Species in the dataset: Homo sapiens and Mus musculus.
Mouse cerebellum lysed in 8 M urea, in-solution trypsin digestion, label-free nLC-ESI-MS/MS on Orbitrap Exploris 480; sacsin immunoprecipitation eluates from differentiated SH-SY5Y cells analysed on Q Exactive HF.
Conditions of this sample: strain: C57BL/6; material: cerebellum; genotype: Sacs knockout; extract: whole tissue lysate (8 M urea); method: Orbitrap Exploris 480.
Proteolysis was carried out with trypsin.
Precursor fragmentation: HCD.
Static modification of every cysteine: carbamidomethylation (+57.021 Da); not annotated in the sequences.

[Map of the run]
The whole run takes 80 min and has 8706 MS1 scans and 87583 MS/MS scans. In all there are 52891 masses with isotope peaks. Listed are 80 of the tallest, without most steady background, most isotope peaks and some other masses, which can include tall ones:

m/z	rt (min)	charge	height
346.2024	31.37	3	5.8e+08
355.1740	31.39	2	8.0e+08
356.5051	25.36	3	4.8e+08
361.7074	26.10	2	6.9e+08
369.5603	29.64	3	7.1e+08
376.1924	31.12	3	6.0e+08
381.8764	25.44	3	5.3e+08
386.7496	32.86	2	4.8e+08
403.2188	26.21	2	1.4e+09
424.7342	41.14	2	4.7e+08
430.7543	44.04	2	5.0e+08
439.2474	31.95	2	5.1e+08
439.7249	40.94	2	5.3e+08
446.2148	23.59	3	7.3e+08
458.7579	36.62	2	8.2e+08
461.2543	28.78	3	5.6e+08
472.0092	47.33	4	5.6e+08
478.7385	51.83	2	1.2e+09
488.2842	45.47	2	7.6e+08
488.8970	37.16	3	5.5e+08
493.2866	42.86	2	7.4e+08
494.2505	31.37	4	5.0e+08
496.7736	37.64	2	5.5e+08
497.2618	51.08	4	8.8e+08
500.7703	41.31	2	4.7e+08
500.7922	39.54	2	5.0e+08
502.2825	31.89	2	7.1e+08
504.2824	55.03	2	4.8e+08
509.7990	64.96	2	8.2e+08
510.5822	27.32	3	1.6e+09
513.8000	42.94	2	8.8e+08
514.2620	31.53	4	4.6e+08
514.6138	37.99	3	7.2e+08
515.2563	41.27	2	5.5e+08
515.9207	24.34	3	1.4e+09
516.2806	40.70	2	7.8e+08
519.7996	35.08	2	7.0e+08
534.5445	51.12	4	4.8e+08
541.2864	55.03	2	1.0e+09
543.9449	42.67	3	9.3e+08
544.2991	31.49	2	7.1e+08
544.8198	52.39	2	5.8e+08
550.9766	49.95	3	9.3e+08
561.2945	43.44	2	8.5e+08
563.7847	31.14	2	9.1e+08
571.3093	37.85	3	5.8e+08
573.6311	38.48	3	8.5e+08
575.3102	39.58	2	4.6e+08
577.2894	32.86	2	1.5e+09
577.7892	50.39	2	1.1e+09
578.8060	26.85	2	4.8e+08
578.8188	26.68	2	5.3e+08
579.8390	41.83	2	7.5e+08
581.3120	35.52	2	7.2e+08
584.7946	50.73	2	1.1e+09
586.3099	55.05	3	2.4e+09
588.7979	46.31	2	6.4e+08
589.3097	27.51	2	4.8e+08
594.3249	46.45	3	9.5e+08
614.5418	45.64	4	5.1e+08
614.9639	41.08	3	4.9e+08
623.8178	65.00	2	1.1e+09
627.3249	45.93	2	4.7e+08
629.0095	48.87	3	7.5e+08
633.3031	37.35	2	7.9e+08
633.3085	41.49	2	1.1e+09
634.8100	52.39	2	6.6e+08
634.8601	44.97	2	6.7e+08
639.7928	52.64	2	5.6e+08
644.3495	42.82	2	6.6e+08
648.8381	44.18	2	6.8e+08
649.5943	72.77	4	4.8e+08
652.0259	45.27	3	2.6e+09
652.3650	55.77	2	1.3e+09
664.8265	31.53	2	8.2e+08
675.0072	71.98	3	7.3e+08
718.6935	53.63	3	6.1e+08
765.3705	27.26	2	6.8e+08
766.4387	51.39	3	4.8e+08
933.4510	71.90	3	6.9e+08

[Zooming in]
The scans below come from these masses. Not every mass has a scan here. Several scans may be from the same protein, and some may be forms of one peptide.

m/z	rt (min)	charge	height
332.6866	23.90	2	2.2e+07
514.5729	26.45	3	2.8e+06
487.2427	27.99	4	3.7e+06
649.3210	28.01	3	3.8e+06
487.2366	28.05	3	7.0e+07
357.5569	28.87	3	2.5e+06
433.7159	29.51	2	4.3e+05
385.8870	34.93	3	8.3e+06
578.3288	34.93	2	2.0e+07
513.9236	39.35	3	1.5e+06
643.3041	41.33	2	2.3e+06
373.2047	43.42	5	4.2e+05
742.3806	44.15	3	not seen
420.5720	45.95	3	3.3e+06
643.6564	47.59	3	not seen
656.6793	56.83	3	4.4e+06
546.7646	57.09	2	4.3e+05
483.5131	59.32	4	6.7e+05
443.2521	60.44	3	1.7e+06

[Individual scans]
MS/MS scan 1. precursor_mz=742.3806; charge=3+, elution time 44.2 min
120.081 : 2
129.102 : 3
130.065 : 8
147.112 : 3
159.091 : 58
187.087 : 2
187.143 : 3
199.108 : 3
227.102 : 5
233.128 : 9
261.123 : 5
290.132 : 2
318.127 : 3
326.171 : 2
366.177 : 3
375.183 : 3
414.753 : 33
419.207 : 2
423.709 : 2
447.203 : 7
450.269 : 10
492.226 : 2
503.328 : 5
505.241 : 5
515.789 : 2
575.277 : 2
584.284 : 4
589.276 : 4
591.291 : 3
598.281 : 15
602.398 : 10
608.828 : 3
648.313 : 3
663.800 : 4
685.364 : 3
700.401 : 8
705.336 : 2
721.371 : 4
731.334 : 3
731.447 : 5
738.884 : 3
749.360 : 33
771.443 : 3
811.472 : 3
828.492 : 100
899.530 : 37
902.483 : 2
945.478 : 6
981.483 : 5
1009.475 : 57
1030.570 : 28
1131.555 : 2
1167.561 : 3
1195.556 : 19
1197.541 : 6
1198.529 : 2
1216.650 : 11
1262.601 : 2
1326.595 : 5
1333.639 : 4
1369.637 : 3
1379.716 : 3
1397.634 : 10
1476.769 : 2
Suggested sequence: RSTM[+15.9949]VGTPYWMAPEVVTRK
Confidence: very high
Source protein: Serine/threonine-protein kinase PAK 1 (Pak1, O88643) (or a close relative)
Interpreted peaks: 129.10: y1-H2O, 147.11: y1, 159.09: imm. W, 199.11: int. TP, 227.10: int. PE, 233.13: int. PY-CO, 261.12: int. PY, 290.13: int. WM-CO, 318.13: int. WM, 326.17: int. PEV, 366.18: b7-H2O++, 375.18: b7++, 414.75: y7++, 423.71: b8++, 447.20: int. PYW, 450.27: y8++, 492.23: b4, 503.33: y4, 505.24: b9++, 515.79: y9++, 589.28: b10-H2O++, 591.29: b5, 598.28: b10++, 602.40: y5, 608.83: y10++, 648.31: b6, 663.80: b11++, 685.36: b7-CH4SO, 731.45: y6, 738.88: y12++, 749.36: b7, 811.47: y7-NH3, 828.49: y7, 899.53: y8, 945.48: b9-CH4SO, 981.48: a9, 1009.48: b9, 1030.57: y9, 1131.56: b10-CH4SO, 1167.56: a10, 1195.56: b10, 1216.65: y10, 1262.60: b11-CH4SO, 1326.60: b11, 1333.64: b12-CH4SO, 1369.64: a12, 1379.72: y11, 1397.63: b12, 1476.77: y12

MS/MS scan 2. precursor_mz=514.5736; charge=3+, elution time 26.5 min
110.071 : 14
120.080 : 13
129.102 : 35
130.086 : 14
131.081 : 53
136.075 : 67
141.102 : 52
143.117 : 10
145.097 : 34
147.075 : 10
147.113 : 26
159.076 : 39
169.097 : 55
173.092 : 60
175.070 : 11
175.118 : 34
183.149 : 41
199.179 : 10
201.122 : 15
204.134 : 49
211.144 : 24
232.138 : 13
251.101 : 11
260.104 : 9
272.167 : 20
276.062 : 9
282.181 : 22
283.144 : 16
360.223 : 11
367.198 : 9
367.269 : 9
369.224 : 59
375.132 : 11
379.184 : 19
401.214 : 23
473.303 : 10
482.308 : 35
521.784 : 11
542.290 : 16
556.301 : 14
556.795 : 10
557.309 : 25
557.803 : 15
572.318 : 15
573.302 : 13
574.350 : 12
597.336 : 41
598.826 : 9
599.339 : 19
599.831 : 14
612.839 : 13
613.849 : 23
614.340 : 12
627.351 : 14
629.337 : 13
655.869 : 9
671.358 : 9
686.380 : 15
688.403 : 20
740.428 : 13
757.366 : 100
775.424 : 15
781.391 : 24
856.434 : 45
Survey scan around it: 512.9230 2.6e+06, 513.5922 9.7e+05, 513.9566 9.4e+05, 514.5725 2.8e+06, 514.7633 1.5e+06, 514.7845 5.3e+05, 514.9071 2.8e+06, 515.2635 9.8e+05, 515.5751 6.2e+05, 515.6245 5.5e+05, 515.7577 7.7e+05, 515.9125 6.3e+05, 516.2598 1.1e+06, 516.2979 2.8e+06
Suggested sequence: SAEDYNSSNTLNVK
Confidence: very high
Source protein: Serine/threonine-protein kinase PAK 1 (Pak1, O88643)
Interpreted peaks: 129.10: y1-H2O, 130.09: y1-NH3, 131.08: a2, 136.08: imm. Y, 147.11: y1, 159.08: b2, 360.22: y3, 473.30: y4, 574.35: y5, 688.40: y6, 775.42: y7
Looks chimeric with: TAVCDIPPR [z=2] - 173.09: b2, 175.12: y1, 369.22: y3, 482.31: y4, 597.34: y5, 757.37: y6, 856.43: y7

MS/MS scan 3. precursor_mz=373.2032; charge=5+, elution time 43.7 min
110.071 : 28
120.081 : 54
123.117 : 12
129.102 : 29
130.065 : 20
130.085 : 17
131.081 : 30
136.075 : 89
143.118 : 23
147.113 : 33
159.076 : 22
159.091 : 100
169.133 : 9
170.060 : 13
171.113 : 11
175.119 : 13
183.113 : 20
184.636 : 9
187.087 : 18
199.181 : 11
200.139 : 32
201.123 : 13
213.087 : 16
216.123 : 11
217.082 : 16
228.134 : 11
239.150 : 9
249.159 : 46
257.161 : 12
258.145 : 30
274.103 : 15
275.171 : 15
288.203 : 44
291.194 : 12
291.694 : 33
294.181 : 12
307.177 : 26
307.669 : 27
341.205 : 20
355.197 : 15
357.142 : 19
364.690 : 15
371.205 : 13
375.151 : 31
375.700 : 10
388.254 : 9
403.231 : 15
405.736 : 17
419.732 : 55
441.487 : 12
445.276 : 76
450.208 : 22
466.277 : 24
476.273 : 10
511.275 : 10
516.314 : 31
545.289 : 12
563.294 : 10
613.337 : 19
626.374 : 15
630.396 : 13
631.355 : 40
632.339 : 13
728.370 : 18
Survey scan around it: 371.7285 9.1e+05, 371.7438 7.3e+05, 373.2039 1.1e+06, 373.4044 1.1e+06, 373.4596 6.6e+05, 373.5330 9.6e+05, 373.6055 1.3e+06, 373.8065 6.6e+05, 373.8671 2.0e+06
Suggested sequence: VRDIEHLTGLDFYRK
Confidence: very high
Source protein: Autotaxin (Enpp2, Q9R1E6)
Interpreted peaks: 110.07: imm. H, 120.08: b2-NH3++, 129.10: y1-H2O, 130.09: y1-NH3, 136.08: imm. Y, 147.11: y1, 239.15: b2-NH3, 307.18: y4++, 364.69: y5++, 371.21: b3, 375.70: b6++, 466.28: y3, 511.28: b9++, 728.37: y5

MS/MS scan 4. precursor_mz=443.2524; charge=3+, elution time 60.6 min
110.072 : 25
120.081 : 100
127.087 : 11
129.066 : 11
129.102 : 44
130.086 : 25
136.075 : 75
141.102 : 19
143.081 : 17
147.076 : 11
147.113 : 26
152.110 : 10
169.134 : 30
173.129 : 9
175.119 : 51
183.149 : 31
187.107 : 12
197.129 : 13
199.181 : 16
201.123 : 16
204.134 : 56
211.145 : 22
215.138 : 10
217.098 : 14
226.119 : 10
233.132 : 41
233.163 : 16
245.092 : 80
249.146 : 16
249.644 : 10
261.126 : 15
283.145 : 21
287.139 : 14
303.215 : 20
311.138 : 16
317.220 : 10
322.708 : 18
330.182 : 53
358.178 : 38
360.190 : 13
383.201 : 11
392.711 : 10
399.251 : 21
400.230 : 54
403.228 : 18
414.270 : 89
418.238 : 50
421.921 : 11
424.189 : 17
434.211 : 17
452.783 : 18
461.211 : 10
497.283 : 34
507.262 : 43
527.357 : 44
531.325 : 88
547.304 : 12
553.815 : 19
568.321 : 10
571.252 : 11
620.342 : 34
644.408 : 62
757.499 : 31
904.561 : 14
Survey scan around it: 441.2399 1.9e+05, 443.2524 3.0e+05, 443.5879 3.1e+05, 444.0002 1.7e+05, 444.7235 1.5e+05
Suggested sequence: M[+15.9949]IYFLLLDRK
Confidence: very high
Source protein: Serine/threonine-protein kinase BRSK2 (Brsk2, Q69Z98)
Interpreted peaks: 120.08: imm. F, 129.10: y1-H2O, 130.09: y1-NH3, 136.08: imm. Y, 147.11: y1, 152.11: y2++, 197.13: b2-CH4SO, 233.13: a2, 261.13: b2, 303.22: y2, 322.71: y5++, 360.19: b3-CH4SO, 400.23: y3-H2O, 418.24: y3, 421.92: parent-CH4SO+++, 424.19: b3, 452.78: y7++, 507.26: b4-CH4SO, 531.33: y4, 571.25: b4, 620.34: b5-CH4SO, 644.41: y5, 757.50: y6, 904.56: y7

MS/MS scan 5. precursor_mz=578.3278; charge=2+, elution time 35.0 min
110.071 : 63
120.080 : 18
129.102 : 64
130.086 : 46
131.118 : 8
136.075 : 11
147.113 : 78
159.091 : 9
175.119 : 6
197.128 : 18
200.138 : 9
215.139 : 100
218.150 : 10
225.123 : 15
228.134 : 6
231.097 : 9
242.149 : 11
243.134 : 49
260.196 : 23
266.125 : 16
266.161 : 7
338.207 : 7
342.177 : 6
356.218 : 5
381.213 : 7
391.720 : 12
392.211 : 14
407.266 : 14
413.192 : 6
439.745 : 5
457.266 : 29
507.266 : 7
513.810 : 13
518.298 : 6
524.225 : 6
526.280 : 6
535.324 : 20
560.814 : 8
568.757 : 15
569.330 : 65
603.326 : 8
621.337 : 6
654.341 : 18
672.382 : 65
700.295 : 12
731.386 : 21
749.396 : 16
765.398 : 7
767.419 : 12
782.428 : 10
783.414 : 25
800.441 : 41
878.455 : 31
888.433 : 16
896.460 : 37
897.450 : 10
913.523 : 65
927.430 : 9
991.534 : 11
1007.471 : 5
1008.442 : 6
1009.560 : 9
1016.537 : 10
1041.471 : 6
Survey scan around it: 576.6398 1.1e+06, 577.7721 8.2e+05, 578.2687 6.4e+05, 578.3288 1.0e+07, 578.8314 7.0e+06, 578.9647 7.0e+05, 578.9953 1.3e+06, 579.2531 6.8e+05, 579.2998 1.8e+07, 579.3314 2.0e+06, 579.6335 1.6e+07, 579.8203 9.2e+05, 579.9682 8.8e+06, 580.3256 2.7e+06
Suggested sequence: ELLQHQFLK
Confidence: very high
Source protein: Serine/threonine-protein kinase PAK 1 (Pak1, O88643)
Interpreted peaks: 110.07: imm. H, 120.08: imm. F, 129.10: y1-H2O, 130.09: y1-NH3, 147.11: y1, 215.14: a2, 225.12: b2-H2O, 242.15: int. LQ, 243.13: b2, 260.20: y2, 266.13: int. QH, 338.21: b3-H2O, 356.22: b3, 392.21: y6-NH3++, 407.27: y3, 413.19: int. HQF, 457.27: y7++, 507.27: int. LQHQ, 513.81: y8++, 518.30: y4-NH3, 526.28: int. HQFL, 535.32: y4, 569.33: parent-H2O++, 603.33: b5-H2O, 621.34: b5, 672.38: y5, 731.39: b6-H2O, 749.40: b6, 783.41: y6-NH3, 800.44: y6, 878.46: b7-H2O, 896.46: b7, 913.52: y7, 991.53: b8-H2O

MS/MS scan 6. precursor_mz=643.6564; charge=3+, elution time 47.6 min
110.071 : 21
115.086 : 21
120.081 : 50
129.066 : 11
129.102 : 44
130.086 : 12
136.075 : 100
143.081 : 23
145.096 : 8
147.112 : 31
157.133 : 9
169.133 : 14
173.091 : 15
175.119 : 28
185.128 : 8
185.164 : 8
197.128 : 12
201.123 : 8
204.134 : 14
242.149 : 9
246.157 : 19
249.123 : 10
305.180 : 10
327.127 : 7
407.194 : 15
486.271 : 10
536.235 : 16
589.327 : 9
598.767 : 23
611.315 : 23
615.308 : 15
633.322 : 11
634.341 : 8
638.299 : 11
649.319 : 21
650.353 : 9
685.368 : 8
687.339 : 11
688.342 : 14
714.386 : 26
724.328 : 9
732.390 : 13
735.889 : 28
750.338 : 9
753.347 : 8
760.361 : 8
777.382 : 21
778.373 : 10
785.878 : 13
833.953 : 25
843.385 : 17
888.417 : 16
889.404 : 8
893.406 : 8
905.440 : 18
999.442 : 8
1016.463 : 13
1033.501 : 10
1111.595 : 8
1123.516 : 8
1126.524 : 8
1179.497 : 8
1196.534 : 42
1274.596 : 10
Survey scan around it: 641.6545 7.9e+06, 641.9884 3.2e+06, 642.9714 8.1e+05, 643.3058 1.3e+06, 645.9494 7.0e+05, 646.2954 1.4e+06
Suggested sequence: EFKVEVYQQQIEMEK picked at isotope +1
Confidence: very high
Source protein: Microtubule-actin cross-linking factor 1, isoforms 1/2/3/4 (Macf1, Q9QXZ0)
Interpreted peaks: 120.08: imm. F, 129.10: y1-H2O, 130.09: y1-NH3, 136.08: imm. Y, 147.11: y1, 242.15: int. QI, 249.12: a2, 407.19: y3, 486.27: b4-H2O, 536.24: y4, 615.31: b5-H2O, 633.32: b5, 649.32: y5, 688.34: b11-NH3++, 714.39: b6-H2O, 732.39: b6, 760.36: y6-NH3, 777.38: y6, 888.42: y7-NH3, 905.44: y7, 1016.46: y8-NH3, 1033.50: y8

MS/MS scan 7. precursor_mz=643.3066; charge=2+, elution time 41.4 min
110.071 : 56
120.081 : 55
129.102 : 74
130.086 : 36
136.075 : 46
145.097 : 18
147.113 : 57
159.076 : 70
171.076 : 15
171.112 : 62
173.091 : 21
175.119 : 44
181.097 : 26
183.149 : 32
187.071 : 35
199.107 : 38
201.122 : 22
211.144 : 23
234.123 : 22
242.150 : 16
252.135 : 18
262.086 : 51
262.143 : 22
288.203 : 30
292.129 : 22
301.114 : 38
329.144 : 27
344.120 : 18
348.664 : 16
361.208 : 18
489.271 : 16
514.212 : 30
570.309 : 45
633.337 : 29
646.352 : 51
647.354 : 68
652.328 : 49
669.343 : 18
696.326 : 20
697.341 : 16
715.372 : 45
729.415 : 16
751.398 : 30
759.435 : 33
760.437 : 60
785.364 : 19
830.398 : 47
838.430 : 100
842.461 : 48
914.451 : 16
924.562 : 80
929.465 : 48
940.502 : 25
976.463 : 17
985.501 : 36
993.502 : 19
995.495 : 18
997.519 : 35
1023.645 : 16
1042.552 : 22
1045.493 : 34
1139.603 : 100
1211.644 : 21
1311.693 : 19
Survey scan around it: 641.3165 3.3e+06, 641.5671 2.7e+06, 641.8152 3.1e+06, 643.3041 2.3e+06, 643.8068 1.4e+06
Suggested sequence: DANFSVYQVDK
Confidence: very high
Source protein: PH and SEC7 domain-containing protein 3 (Psd3, Q2PFD7)
Interpreted peaks: 120.08: imm. F, 129.10: y1-H2O, 130.09: y1-NH3, 136.08: imm. Y, 147.11: y1, 159.08: a2, 187.07: b2, 262.14: y2, 301.11: b3, 361.21: y3, 489.27: y4, 652.33: y5, 751.40: y6, 838.43: y7, 985.50: y8

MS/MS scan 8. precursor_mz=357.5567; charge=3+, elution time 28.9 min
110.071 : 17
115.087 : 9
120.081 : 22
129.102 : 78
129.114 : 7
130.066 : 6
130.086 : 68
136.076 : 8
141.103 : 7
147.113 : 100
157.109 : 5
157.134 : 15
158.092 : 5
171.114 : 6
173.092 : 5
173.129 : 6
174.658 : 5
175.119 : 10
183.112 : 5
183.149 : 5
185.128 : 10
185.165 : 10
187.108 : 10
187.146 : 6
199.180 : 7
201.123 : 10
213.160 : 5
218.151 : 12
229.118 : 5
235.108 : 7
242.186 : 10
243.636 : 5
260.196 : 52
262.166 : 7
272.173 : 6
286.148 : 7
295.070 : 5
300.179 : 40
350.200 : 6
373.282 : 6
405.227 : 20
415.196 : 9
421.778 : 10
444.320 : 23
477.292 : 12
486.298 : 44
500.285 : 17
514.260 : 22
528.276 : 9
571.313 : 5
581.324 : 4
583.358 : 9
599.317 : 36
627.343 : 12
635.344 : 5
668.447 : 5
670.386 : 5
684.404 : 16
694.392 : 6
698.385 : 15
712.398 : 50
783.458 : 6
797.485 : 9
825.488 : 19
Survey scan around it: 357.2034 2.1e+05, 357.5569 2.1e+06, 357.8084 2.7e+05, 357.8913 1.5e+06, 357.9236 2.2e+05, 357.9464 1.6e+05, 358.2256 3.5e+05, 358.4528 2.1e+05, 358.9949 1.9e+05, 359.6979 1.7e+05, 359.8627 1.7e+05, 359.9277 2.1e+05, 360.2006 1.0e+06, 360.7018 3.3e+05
Suggested sequence: VEREIAILK
Confidence: very high
Source protein: Serine/threonine-protein kinase BRSK2 (Brsk2, Q69Z98) (or a close relative)
Interpreted peaks: 129.10: y1-H2O, 129.11: imm. R, 130.09: y1-NH3, 147.11: y1, 187.15: y3++, 201.12: a2, 229.12: b2, 242.19: y2-H2O, 260.20: y2, 373.28: y3, 415.20: int. ERE, 421.78: y7++, 444.32: y4, 477.29: y8-H2O++, 486.30: y8++, 514.26: b4, 528.28: int. EREI, 627.34: b5, 670.39: a6, 698.39: b6

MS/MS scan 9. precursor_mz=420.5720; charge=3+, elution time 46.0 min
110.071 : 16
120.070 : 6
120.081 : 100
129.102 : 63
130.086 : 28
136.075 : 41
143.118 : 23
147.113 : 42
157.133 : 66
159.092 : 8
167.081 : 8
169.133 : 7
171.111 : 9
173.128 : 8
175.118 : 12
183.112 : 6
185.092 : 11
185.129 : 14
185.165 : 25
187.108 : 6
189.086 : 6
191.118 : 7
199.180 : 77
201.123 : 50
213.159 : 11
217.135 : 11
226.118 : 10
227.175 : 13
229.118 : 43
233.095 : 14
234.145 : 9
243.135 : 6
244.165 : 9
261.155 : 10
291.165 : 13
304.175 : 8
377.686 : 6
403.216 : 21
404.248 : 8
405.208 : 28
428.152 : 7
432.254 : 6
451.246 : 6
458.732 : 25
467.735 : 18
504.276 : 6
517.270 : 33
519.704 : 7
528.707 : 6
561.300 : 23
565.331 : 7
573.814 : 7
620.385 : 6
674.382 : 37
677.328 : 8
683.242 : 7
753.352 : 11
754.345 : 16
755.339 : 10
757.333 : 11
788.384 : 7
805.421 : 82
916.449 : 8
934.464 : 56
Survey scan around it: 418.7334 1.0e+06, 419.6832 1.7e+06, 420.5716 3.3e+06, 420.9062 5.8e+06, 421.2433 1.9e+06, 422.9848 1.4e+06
Suggested sequence: LIVEMLEREK
Confidence: very high
Source protein: Microtubule-actin cross-linking factor 1, isoforms 1/2/3/4 (Macf1, Q9QXZ0)
Interpreted peaks: 129.10: y1-H2O, 130.09: y1-NH3, 147.11: y1, 199.18: a2, 227.18: b2, 403.22: y6++, 432.25: y3, 458.73: y7-H2O++, 467.74: y7++, 517.27: y8++, 561.30: y4, 573.81: y9++, 674.38: y5, 805.42: y6, 916.45: y7-H2O, 934.46: y7

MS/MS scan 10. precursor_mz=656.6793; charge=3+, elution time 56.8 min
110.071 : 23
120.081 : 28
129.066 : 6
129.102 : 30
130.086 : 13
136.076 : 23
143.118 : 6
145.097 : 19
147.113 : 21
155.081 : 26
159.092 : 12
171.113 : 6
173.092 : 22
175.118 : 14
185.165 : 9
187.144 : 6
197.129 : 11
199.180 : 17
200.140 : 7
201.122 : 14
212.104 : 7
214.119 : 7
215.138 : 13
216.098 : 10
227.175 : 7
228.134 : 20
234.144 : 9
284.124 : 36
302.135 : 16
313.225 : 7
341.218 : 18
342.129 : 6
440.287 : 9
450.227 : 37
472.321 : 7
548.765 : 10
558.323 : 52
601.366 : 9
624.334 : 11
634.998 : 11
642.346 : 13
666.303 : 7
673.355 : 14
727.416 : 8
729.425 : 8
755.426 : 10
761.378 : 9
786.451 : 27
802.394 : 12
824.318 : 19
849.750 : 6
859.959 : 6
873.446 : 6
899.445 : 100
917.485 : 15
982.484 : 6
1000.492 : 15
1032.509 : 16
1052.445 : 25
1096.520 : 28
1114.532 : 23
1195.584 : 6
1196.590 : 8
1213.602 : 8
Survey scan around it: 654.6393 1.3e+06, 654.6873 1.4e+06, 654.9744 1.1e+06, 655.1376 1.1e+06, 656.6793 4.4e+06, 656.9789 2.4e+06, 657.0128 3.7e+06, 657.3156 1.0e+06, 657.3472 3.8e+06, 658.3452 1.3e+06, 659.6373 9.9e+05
Suggested sequence: ATEIGGILVNTPEDPNLSK
Confidence: very high
Source protein: Bifunctional epoxide hydrolase 2 (Ephx2, P34914)
Interpreted peaks: 129.10: y1-H2O, 130.09: y1-NH3, 143.12: int. IG-CO, 145.10: a2, 147.11: y1, 155.08: b2-H2O, 171.11: int. IG, 173.09: b2, 199.18: int. IL-CO, 200.14: int. NL-CO, 201.12: int. LS, 212.10: int. PN, 214.12: int. VN, 216.10: int. NT, 227.18: int. IL, 228.13: int. NL, 234.14: y2, 284.12: b3-H2O, 302.14: b3, 341.22: int. IGGI, 342.13: int. PED, 440.29: int. ILVN, 450.23: y8++, 548.77: y10-H2O++, 558.32: y5, 624.33: b7-H2O, 642.35: b7, 666.30: int. PEDPNL, 673.36: y6, 755.43: b8, 802.39: y7, 899.45: y8, 982.48: y9-H2O, 1000.49: y9, 1096.52: y10-H2O, 1114.53: y10, 1195.58: y11-H2O, 1196.59: y11-H2O iso1, 1213.60: y11
Looks chimeric with: ADRFSSCIDMGQELLAR [z=3] - 175.12: y1, 472.32: y4, 601.37: y5, 729.43: y6, 786.45: y7, 917.49: y8, 1032.51: y9, 1052.45: b9

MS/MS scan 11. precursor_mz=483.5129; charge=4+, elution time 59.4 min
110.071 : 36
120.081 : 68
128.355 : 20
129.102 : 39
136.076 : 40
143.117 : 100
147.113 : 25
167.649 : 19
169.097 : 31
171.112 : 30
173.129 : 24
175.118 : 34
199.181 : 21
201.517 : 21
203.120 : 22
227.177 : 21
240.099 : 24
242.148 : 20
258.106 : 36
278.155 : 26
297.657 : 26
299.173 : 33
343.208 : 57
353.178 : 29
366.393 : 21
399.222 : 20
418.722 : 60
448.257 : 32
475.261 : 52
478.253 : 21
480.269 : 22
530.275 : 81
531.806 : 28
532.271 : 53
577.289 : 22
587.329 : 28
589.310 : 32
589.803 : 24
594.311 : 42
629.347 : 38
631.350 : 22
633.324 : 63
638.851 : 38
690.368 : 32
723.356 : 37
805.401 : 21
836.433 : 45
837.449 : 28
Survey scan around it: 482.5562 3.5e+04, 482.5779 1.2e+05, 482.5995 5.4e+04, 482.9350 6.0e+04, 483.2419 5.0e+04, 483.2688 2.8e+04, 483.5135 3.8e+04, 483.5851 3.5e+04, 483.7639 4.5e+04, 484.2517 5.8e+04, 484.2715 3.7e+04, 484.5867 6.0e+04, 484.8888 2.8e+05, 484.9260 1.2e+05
Suggested sequence: AVQEIAEQLLLENHPAR
Confidence: very high
Source protein: Dystonin (Dst, Q91ZU6)
Interpreted peaks: 110.07: imm. H, 143.12: a2, 169.10: int. PA, 171.11: b2, 175.12: y1, 199.18: int. LL-CO, 227.18: int. LL, 240.10: int. QE-H2O, 242.15: int. QL, 258.11: int. QE, 297.66: y5++, 299.17: b3, 343.21: y3, 353.18: y6-H2O++, 418.72: y7++, 475.26: y8++, 480.27: y4, 531.81: y9++, 577.29: y5-NH3, 587.33: y10-NH3++, 594.31: y5, 723.36: y6, 836.43: y7

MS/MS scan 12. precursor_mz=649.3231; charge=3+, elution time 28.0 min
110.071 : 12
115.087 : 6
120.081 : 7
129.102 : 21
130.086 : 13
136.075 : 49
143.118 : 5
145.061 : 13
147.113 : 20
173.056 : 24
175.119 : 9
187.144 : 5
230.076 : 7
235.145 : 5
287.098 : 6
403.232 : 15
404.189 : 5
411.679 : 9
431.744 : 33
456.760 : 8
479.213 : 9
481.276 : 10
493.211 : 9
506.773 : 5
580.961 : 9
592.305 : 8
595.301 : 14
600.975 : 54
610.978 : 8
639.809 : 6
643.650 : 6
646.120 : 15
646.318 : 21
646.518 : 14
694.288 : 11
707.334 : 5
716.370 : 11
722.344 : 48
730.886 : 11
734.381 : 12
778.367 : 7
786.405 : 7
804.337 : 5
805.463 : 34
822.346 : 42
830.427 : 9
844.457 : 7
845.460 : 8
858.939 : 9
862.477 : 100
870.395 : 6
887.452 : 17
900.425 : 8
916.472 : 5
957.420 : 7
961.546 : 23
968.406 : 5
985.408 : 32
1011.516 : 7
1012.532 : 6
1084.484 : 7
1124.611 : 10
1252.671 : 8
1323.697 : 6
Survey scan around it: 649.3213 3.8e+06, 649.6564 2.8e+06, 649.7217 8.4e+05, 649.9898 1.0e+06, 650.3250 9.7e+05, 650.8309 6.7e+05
Suggested sequence: DGGGAQHAQYVGPYRLEK
Confidence: very high
Source protein: Serine/threonine-protein kinase BRSK2 (Brsk2, Q69Z98)
Interpreted peaks: 110.07: imm. H, 129.10: y1-H2O, 130.09: y1-NH3, 136.08: imm. Y, 145.06: a2, 147.11: y1, 173.06: b2, 230.08: b3, 287.10: b4, 403.23: y6++, 411.68: b9++, 431.74: y7++, 481.28: y8++, 493.21: b10++, 610.98: y17+++, 643.65: parent-NH3+++, 694.29: b8, 730.89: y12++, 786.41: y13-NH3++, 804.34: b9-H2O, 805.46: y6, 822.35: b9, 830.43: y14++, 844.46: y7-H2O, 845.46: y7-NH3, 858.94: y15++, 862.48: y7, 887.45: y16++, 900.43: b17++, 957.42: a10, 961.55: y8, 985.41: b10, 1084.48: b11, 1124.61: y9, 1252.67: y10, 1323.70: y11

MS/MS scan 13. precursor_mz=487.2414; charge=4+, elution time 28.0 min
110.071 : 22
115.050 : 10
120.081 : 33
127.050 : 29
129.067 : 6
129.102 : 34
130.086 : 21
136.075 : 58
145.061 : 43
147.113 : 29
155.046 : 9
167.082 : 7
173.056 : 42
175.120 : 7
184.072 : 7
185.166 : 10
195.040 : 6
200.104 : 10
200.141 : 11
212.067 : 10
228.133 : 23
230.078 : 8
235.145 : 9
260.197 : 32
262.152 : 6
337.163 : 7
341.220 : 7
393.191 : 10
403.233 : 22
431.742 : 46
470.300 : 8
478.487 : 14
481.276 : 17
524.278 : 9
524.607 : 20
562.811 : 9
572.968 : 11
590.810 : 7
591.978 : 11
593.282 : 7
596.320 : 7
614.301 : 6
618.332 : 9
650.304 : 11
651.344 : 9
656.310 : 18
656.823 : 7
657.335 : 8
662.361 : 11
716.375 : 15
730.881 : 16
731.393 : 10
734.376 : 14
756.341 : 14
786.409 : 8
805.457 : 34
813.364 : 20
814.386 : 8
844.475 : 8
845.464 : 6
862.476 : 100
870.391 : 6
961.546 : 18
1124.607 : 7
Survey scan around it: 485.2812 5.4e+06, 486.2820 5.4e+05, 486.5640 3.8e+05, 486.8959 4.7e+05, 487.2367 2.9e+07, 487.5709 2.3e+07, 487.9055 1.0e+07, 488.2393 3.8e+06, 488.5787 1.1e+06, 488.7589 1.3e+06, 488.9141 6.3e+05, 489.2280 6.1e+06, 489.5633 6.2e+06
The same neutral mass as scan 12, at another charge and at about the same time. Shared peaks include scan 12's y6, y6++, y7, y7++, y8, y8++, y9 and y12++.
Suggested sequence: DGGGAQHAQYVGPYRLEK
Confidence: very high
Source protein: Serine/threonine-protein kinase BRSK2 (Brsk2, Q69Z98)
Interpreted peaks: 110.07: imm. H, 115.05: int. GG, 129.07: int. GA, 129.10: y1-H2O, 130.09: y1-NH3, 136.08: imm. Y, 145.06: a2, 147.11: y1, 155.05: b2-H2O, 173.06: b2, 200.10: int. AQ, 212.07: b3-H2O, 230.08: b3, 337.16: int. AQH, 403.23: y6++, 431.74: y7++, 481.28: y8++, 562.81: y9++, 572.97: y15+++, 591.98: y16+++, 618.33: y10-NH3++, 662.36: y11++, 730.88: y12++, 786.41: y13-NH3++, 805.46: y6, 844.48: y7-H2O, 845.46: y7-NH3, 862.48: y7, 961.55: y8, 1124.61: y9

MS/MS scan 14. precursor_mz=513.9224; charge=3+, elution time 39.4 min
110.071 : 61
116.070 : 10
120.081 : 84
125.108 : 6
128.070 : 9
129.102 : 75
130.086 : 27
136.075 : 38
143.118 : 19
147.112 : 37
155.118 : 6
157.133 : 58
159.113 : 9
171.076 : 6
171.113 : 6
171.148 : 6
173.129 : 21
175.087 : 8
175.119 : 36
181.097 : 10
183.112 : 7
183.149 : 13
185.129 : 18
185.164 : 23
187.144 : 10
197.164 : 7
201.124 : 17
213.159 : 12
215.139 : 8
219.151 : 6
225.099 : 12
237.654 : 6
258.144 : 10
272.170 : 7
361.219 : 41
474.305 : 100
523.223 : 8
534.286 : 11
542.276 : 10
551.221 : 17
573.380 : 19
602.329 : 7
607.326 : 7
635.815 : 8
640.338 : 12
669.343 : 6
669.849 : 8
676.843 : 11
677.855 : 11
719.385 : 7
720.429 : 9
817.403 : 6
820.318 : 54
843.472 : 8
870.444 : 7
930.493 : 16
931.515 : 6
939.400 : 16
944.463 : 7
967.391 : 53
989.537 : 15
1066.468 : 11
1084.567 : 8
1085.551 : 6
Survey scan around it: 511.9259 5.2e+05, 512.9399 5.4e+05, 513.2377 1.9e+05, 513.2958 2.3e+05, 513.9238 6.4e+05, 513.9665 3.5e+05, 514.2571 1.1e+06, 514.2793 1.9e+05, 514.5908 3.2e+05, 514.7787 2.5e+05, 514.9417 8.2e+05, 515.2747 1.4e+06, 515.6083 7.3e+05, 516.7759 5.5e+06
Suggested sequence: [-18.0106]-ESQSHPGDFVLSVR
Confidence: moderate
Source protein: Tyrosine-protein phosphatase non-receptor type 11 (Ptpn11, P35235), if the peptide is right
Interpreted peaks: 110.07: imm. H, 120.08: imm. F, 171.08: a2, 173.13: int. LS-CO, 175.12: y1, 183.11: int. LS-H2O, 185.16: int. VL-CO, 201.12: int. LS, 213.16: int. VL, 225.10: int. SH, 237.65: y4++, 361.22: y3, 474.31: y4, 523.22: a5, 551.22: b5, 573.38: y5, 607.33: y11++, 720.43: y6, 820.32: b8, 939.40: a9, 967.39: b9, 989.54: y9, 1066.47: b10

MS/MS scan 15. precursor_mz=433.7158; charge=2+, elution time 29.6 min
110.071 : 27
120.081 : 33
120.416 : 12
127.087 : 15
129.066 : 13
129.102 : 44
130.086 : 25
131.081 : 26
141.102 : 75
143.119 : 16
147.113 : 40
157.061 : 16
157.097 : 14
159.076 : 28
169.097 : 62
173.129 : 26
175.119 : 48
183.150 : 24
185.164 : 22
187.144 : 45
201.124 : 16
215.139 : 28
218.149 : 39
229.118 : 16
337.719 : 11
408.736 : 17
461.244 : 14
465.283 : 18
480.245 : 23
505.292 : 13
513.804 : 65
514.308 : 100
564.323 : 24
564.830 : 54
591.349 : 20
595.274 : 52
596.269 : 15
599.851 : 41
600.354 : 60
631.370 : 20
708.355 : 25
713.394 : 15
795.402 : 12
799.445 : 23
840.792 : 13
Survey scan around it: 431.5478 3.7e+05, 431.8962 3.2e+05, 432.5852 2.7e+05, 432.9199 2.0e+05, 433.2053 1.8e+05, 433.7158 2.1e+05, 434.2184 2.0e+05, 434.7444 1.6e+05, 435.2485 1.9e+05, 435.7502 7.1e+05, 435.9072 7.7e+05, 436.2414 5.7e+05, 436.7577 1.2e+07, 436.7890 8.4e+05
Suggested sequence: ASLDFDAK
Confidence: very high
Source protein: PH and SEC7 domain-containing protein 3 (Psd3, Q2PFD7)
Interpreted peaks: 120.08: imm. F, 129.10: y1-H2O, 130.09: y1-NH3, 131.08: a2, 147.11: y1, 159.08: b2, 201.12: y2-NH3, 218.15: y2, 480.25: y4, 595.27: y5, 708.36: y6

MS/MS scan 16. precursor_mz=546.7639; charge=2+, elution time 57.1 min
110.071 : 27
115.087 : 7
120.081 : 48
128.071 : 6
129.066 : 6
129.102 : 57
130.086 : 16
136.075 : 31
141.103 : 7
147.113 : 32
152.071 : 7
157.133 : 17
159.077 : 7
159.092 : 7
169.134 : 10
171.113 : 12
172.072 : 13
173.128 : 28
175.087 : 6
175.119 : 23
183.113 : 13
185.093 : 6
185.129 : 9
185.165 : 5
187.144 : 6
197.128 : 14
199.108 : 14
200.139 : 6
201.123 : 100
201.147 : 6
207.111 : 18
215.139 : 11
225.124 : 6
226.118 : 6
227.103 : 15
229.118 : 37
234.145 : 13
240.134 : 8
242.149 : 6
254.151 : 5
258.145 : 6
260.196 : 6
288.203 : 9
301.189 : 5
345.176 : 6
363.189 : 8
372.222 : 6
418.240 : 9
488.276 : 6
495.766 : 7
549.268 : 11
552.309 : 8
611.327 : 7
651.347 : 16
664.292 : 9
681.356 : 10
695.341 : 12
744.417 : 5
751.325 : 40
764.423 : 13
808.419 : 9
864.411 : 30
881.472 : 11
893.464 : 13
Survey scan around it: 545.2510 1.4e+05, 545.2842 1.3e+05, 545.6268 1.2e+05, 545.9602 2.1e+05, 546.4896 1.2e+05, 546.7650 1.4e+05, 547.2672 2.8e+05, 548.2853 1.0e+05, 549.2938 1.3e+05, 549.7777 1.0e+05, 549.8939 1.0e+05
Suggested sequence: DLISDWESK
Confidence: very high
Source protein: Microtubule-actin cross-linking factor 1, isoforms 1/2/3/4 (Macf1, Q9QXZ0)
Interpreted peaks: 129.10: y1-H2O, 130.09: y1-NH3, 147.11: y1, 159.09: imm. W, 201.12: a2, 229.12: b2, 234.15: y2, 345.18: y3-H2O, 363.19: y3, 549.27: y4, 664.29: y5, 751.33: y6, 864.41: y7

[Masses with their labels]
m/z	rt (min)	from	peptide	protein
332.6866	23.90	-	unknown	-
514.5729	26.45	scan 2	SAEDYNSSNTLNVK	Pak1
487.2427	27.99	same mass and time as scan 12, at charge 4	DGGGAQHAQYVGPYRLEK	Brsk2
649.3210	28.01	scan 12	DGGGAQHAQYVGPYRLEK	Brsk2
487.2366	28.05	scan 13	DGGGAQHAQYVGPYRLEK	Brsk2
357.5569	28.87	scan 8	VEREIAILK	Brsk2 (or a close relative)
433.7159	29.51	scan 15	ASLDFDAK	Psd3
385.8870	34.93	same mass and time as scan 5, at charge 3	ELLQHQFLK	Pak1
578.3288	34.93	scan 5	ELLQHQFLK	Pak1
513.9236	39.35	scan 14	[-18.0106]-ESQSHPGDFVLSVR (uncertain)	Ptpn11, if the peptide is right
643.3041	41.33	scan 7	DANFSVYQVDK	Psd3
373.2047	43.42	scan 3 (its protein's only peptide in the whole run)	VRDIEHLTGLDFYRK	Enpp2 (rests on one peptide)
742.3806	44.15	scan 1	RSTM[+15.9949]VGTPYWMAPEVVTRK	Pak1 (or a close relative)
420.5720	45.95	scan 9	LIVEMLEREK	Macf1
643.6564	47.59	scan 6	EFKVEVYQQQIEMEK picked at isotope +1	Macf1
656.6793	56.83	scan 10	ATEIGGILVNTPEDPNLSK	Ephx2
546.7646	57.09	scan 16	DLISDWESK	Macf1
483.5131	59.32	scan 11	AVQEIAEQLLLENHPAR	Dst
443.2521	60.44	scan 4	M[+15.9949]IYFLLLDRK	Brsk2

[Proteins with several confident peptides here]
- Scans 1, 2 and 5: 3 peptides of Serine/threonine-protein kinase PAK 1 (Pak1, O88643). These scans cover residues 149-162, 421-439 and 514-522 of its 545 residues. 1 of the peptides could also come from a close relative.
- Scans 4, 8, 12 and 13: 3 peptides of Serine/threonine-protein kinase BRSK2 (Brsk2, Q69Z98). These scans cover residues 7-24, 64-72 and 333-342 of its 735 residues. 1 of the peptides could also come from a close relative.
- Scans 6, 9 and 16: 3 peptides of Microtubule-actin cross-linking factor 1, isoforms 1/2/3/4 (Macf1, Q9QXZ0). These scans cover residues 408-417, 4333-4341 and 6114-6128 of its 7354 residues.
- Scans 7 and 15: 2 peptides of PH and SEC7 domain-containing protein 3 (Psd3, Q2PFD7). These scans cover residues 75-82 and 155-165 of its 1037 residues.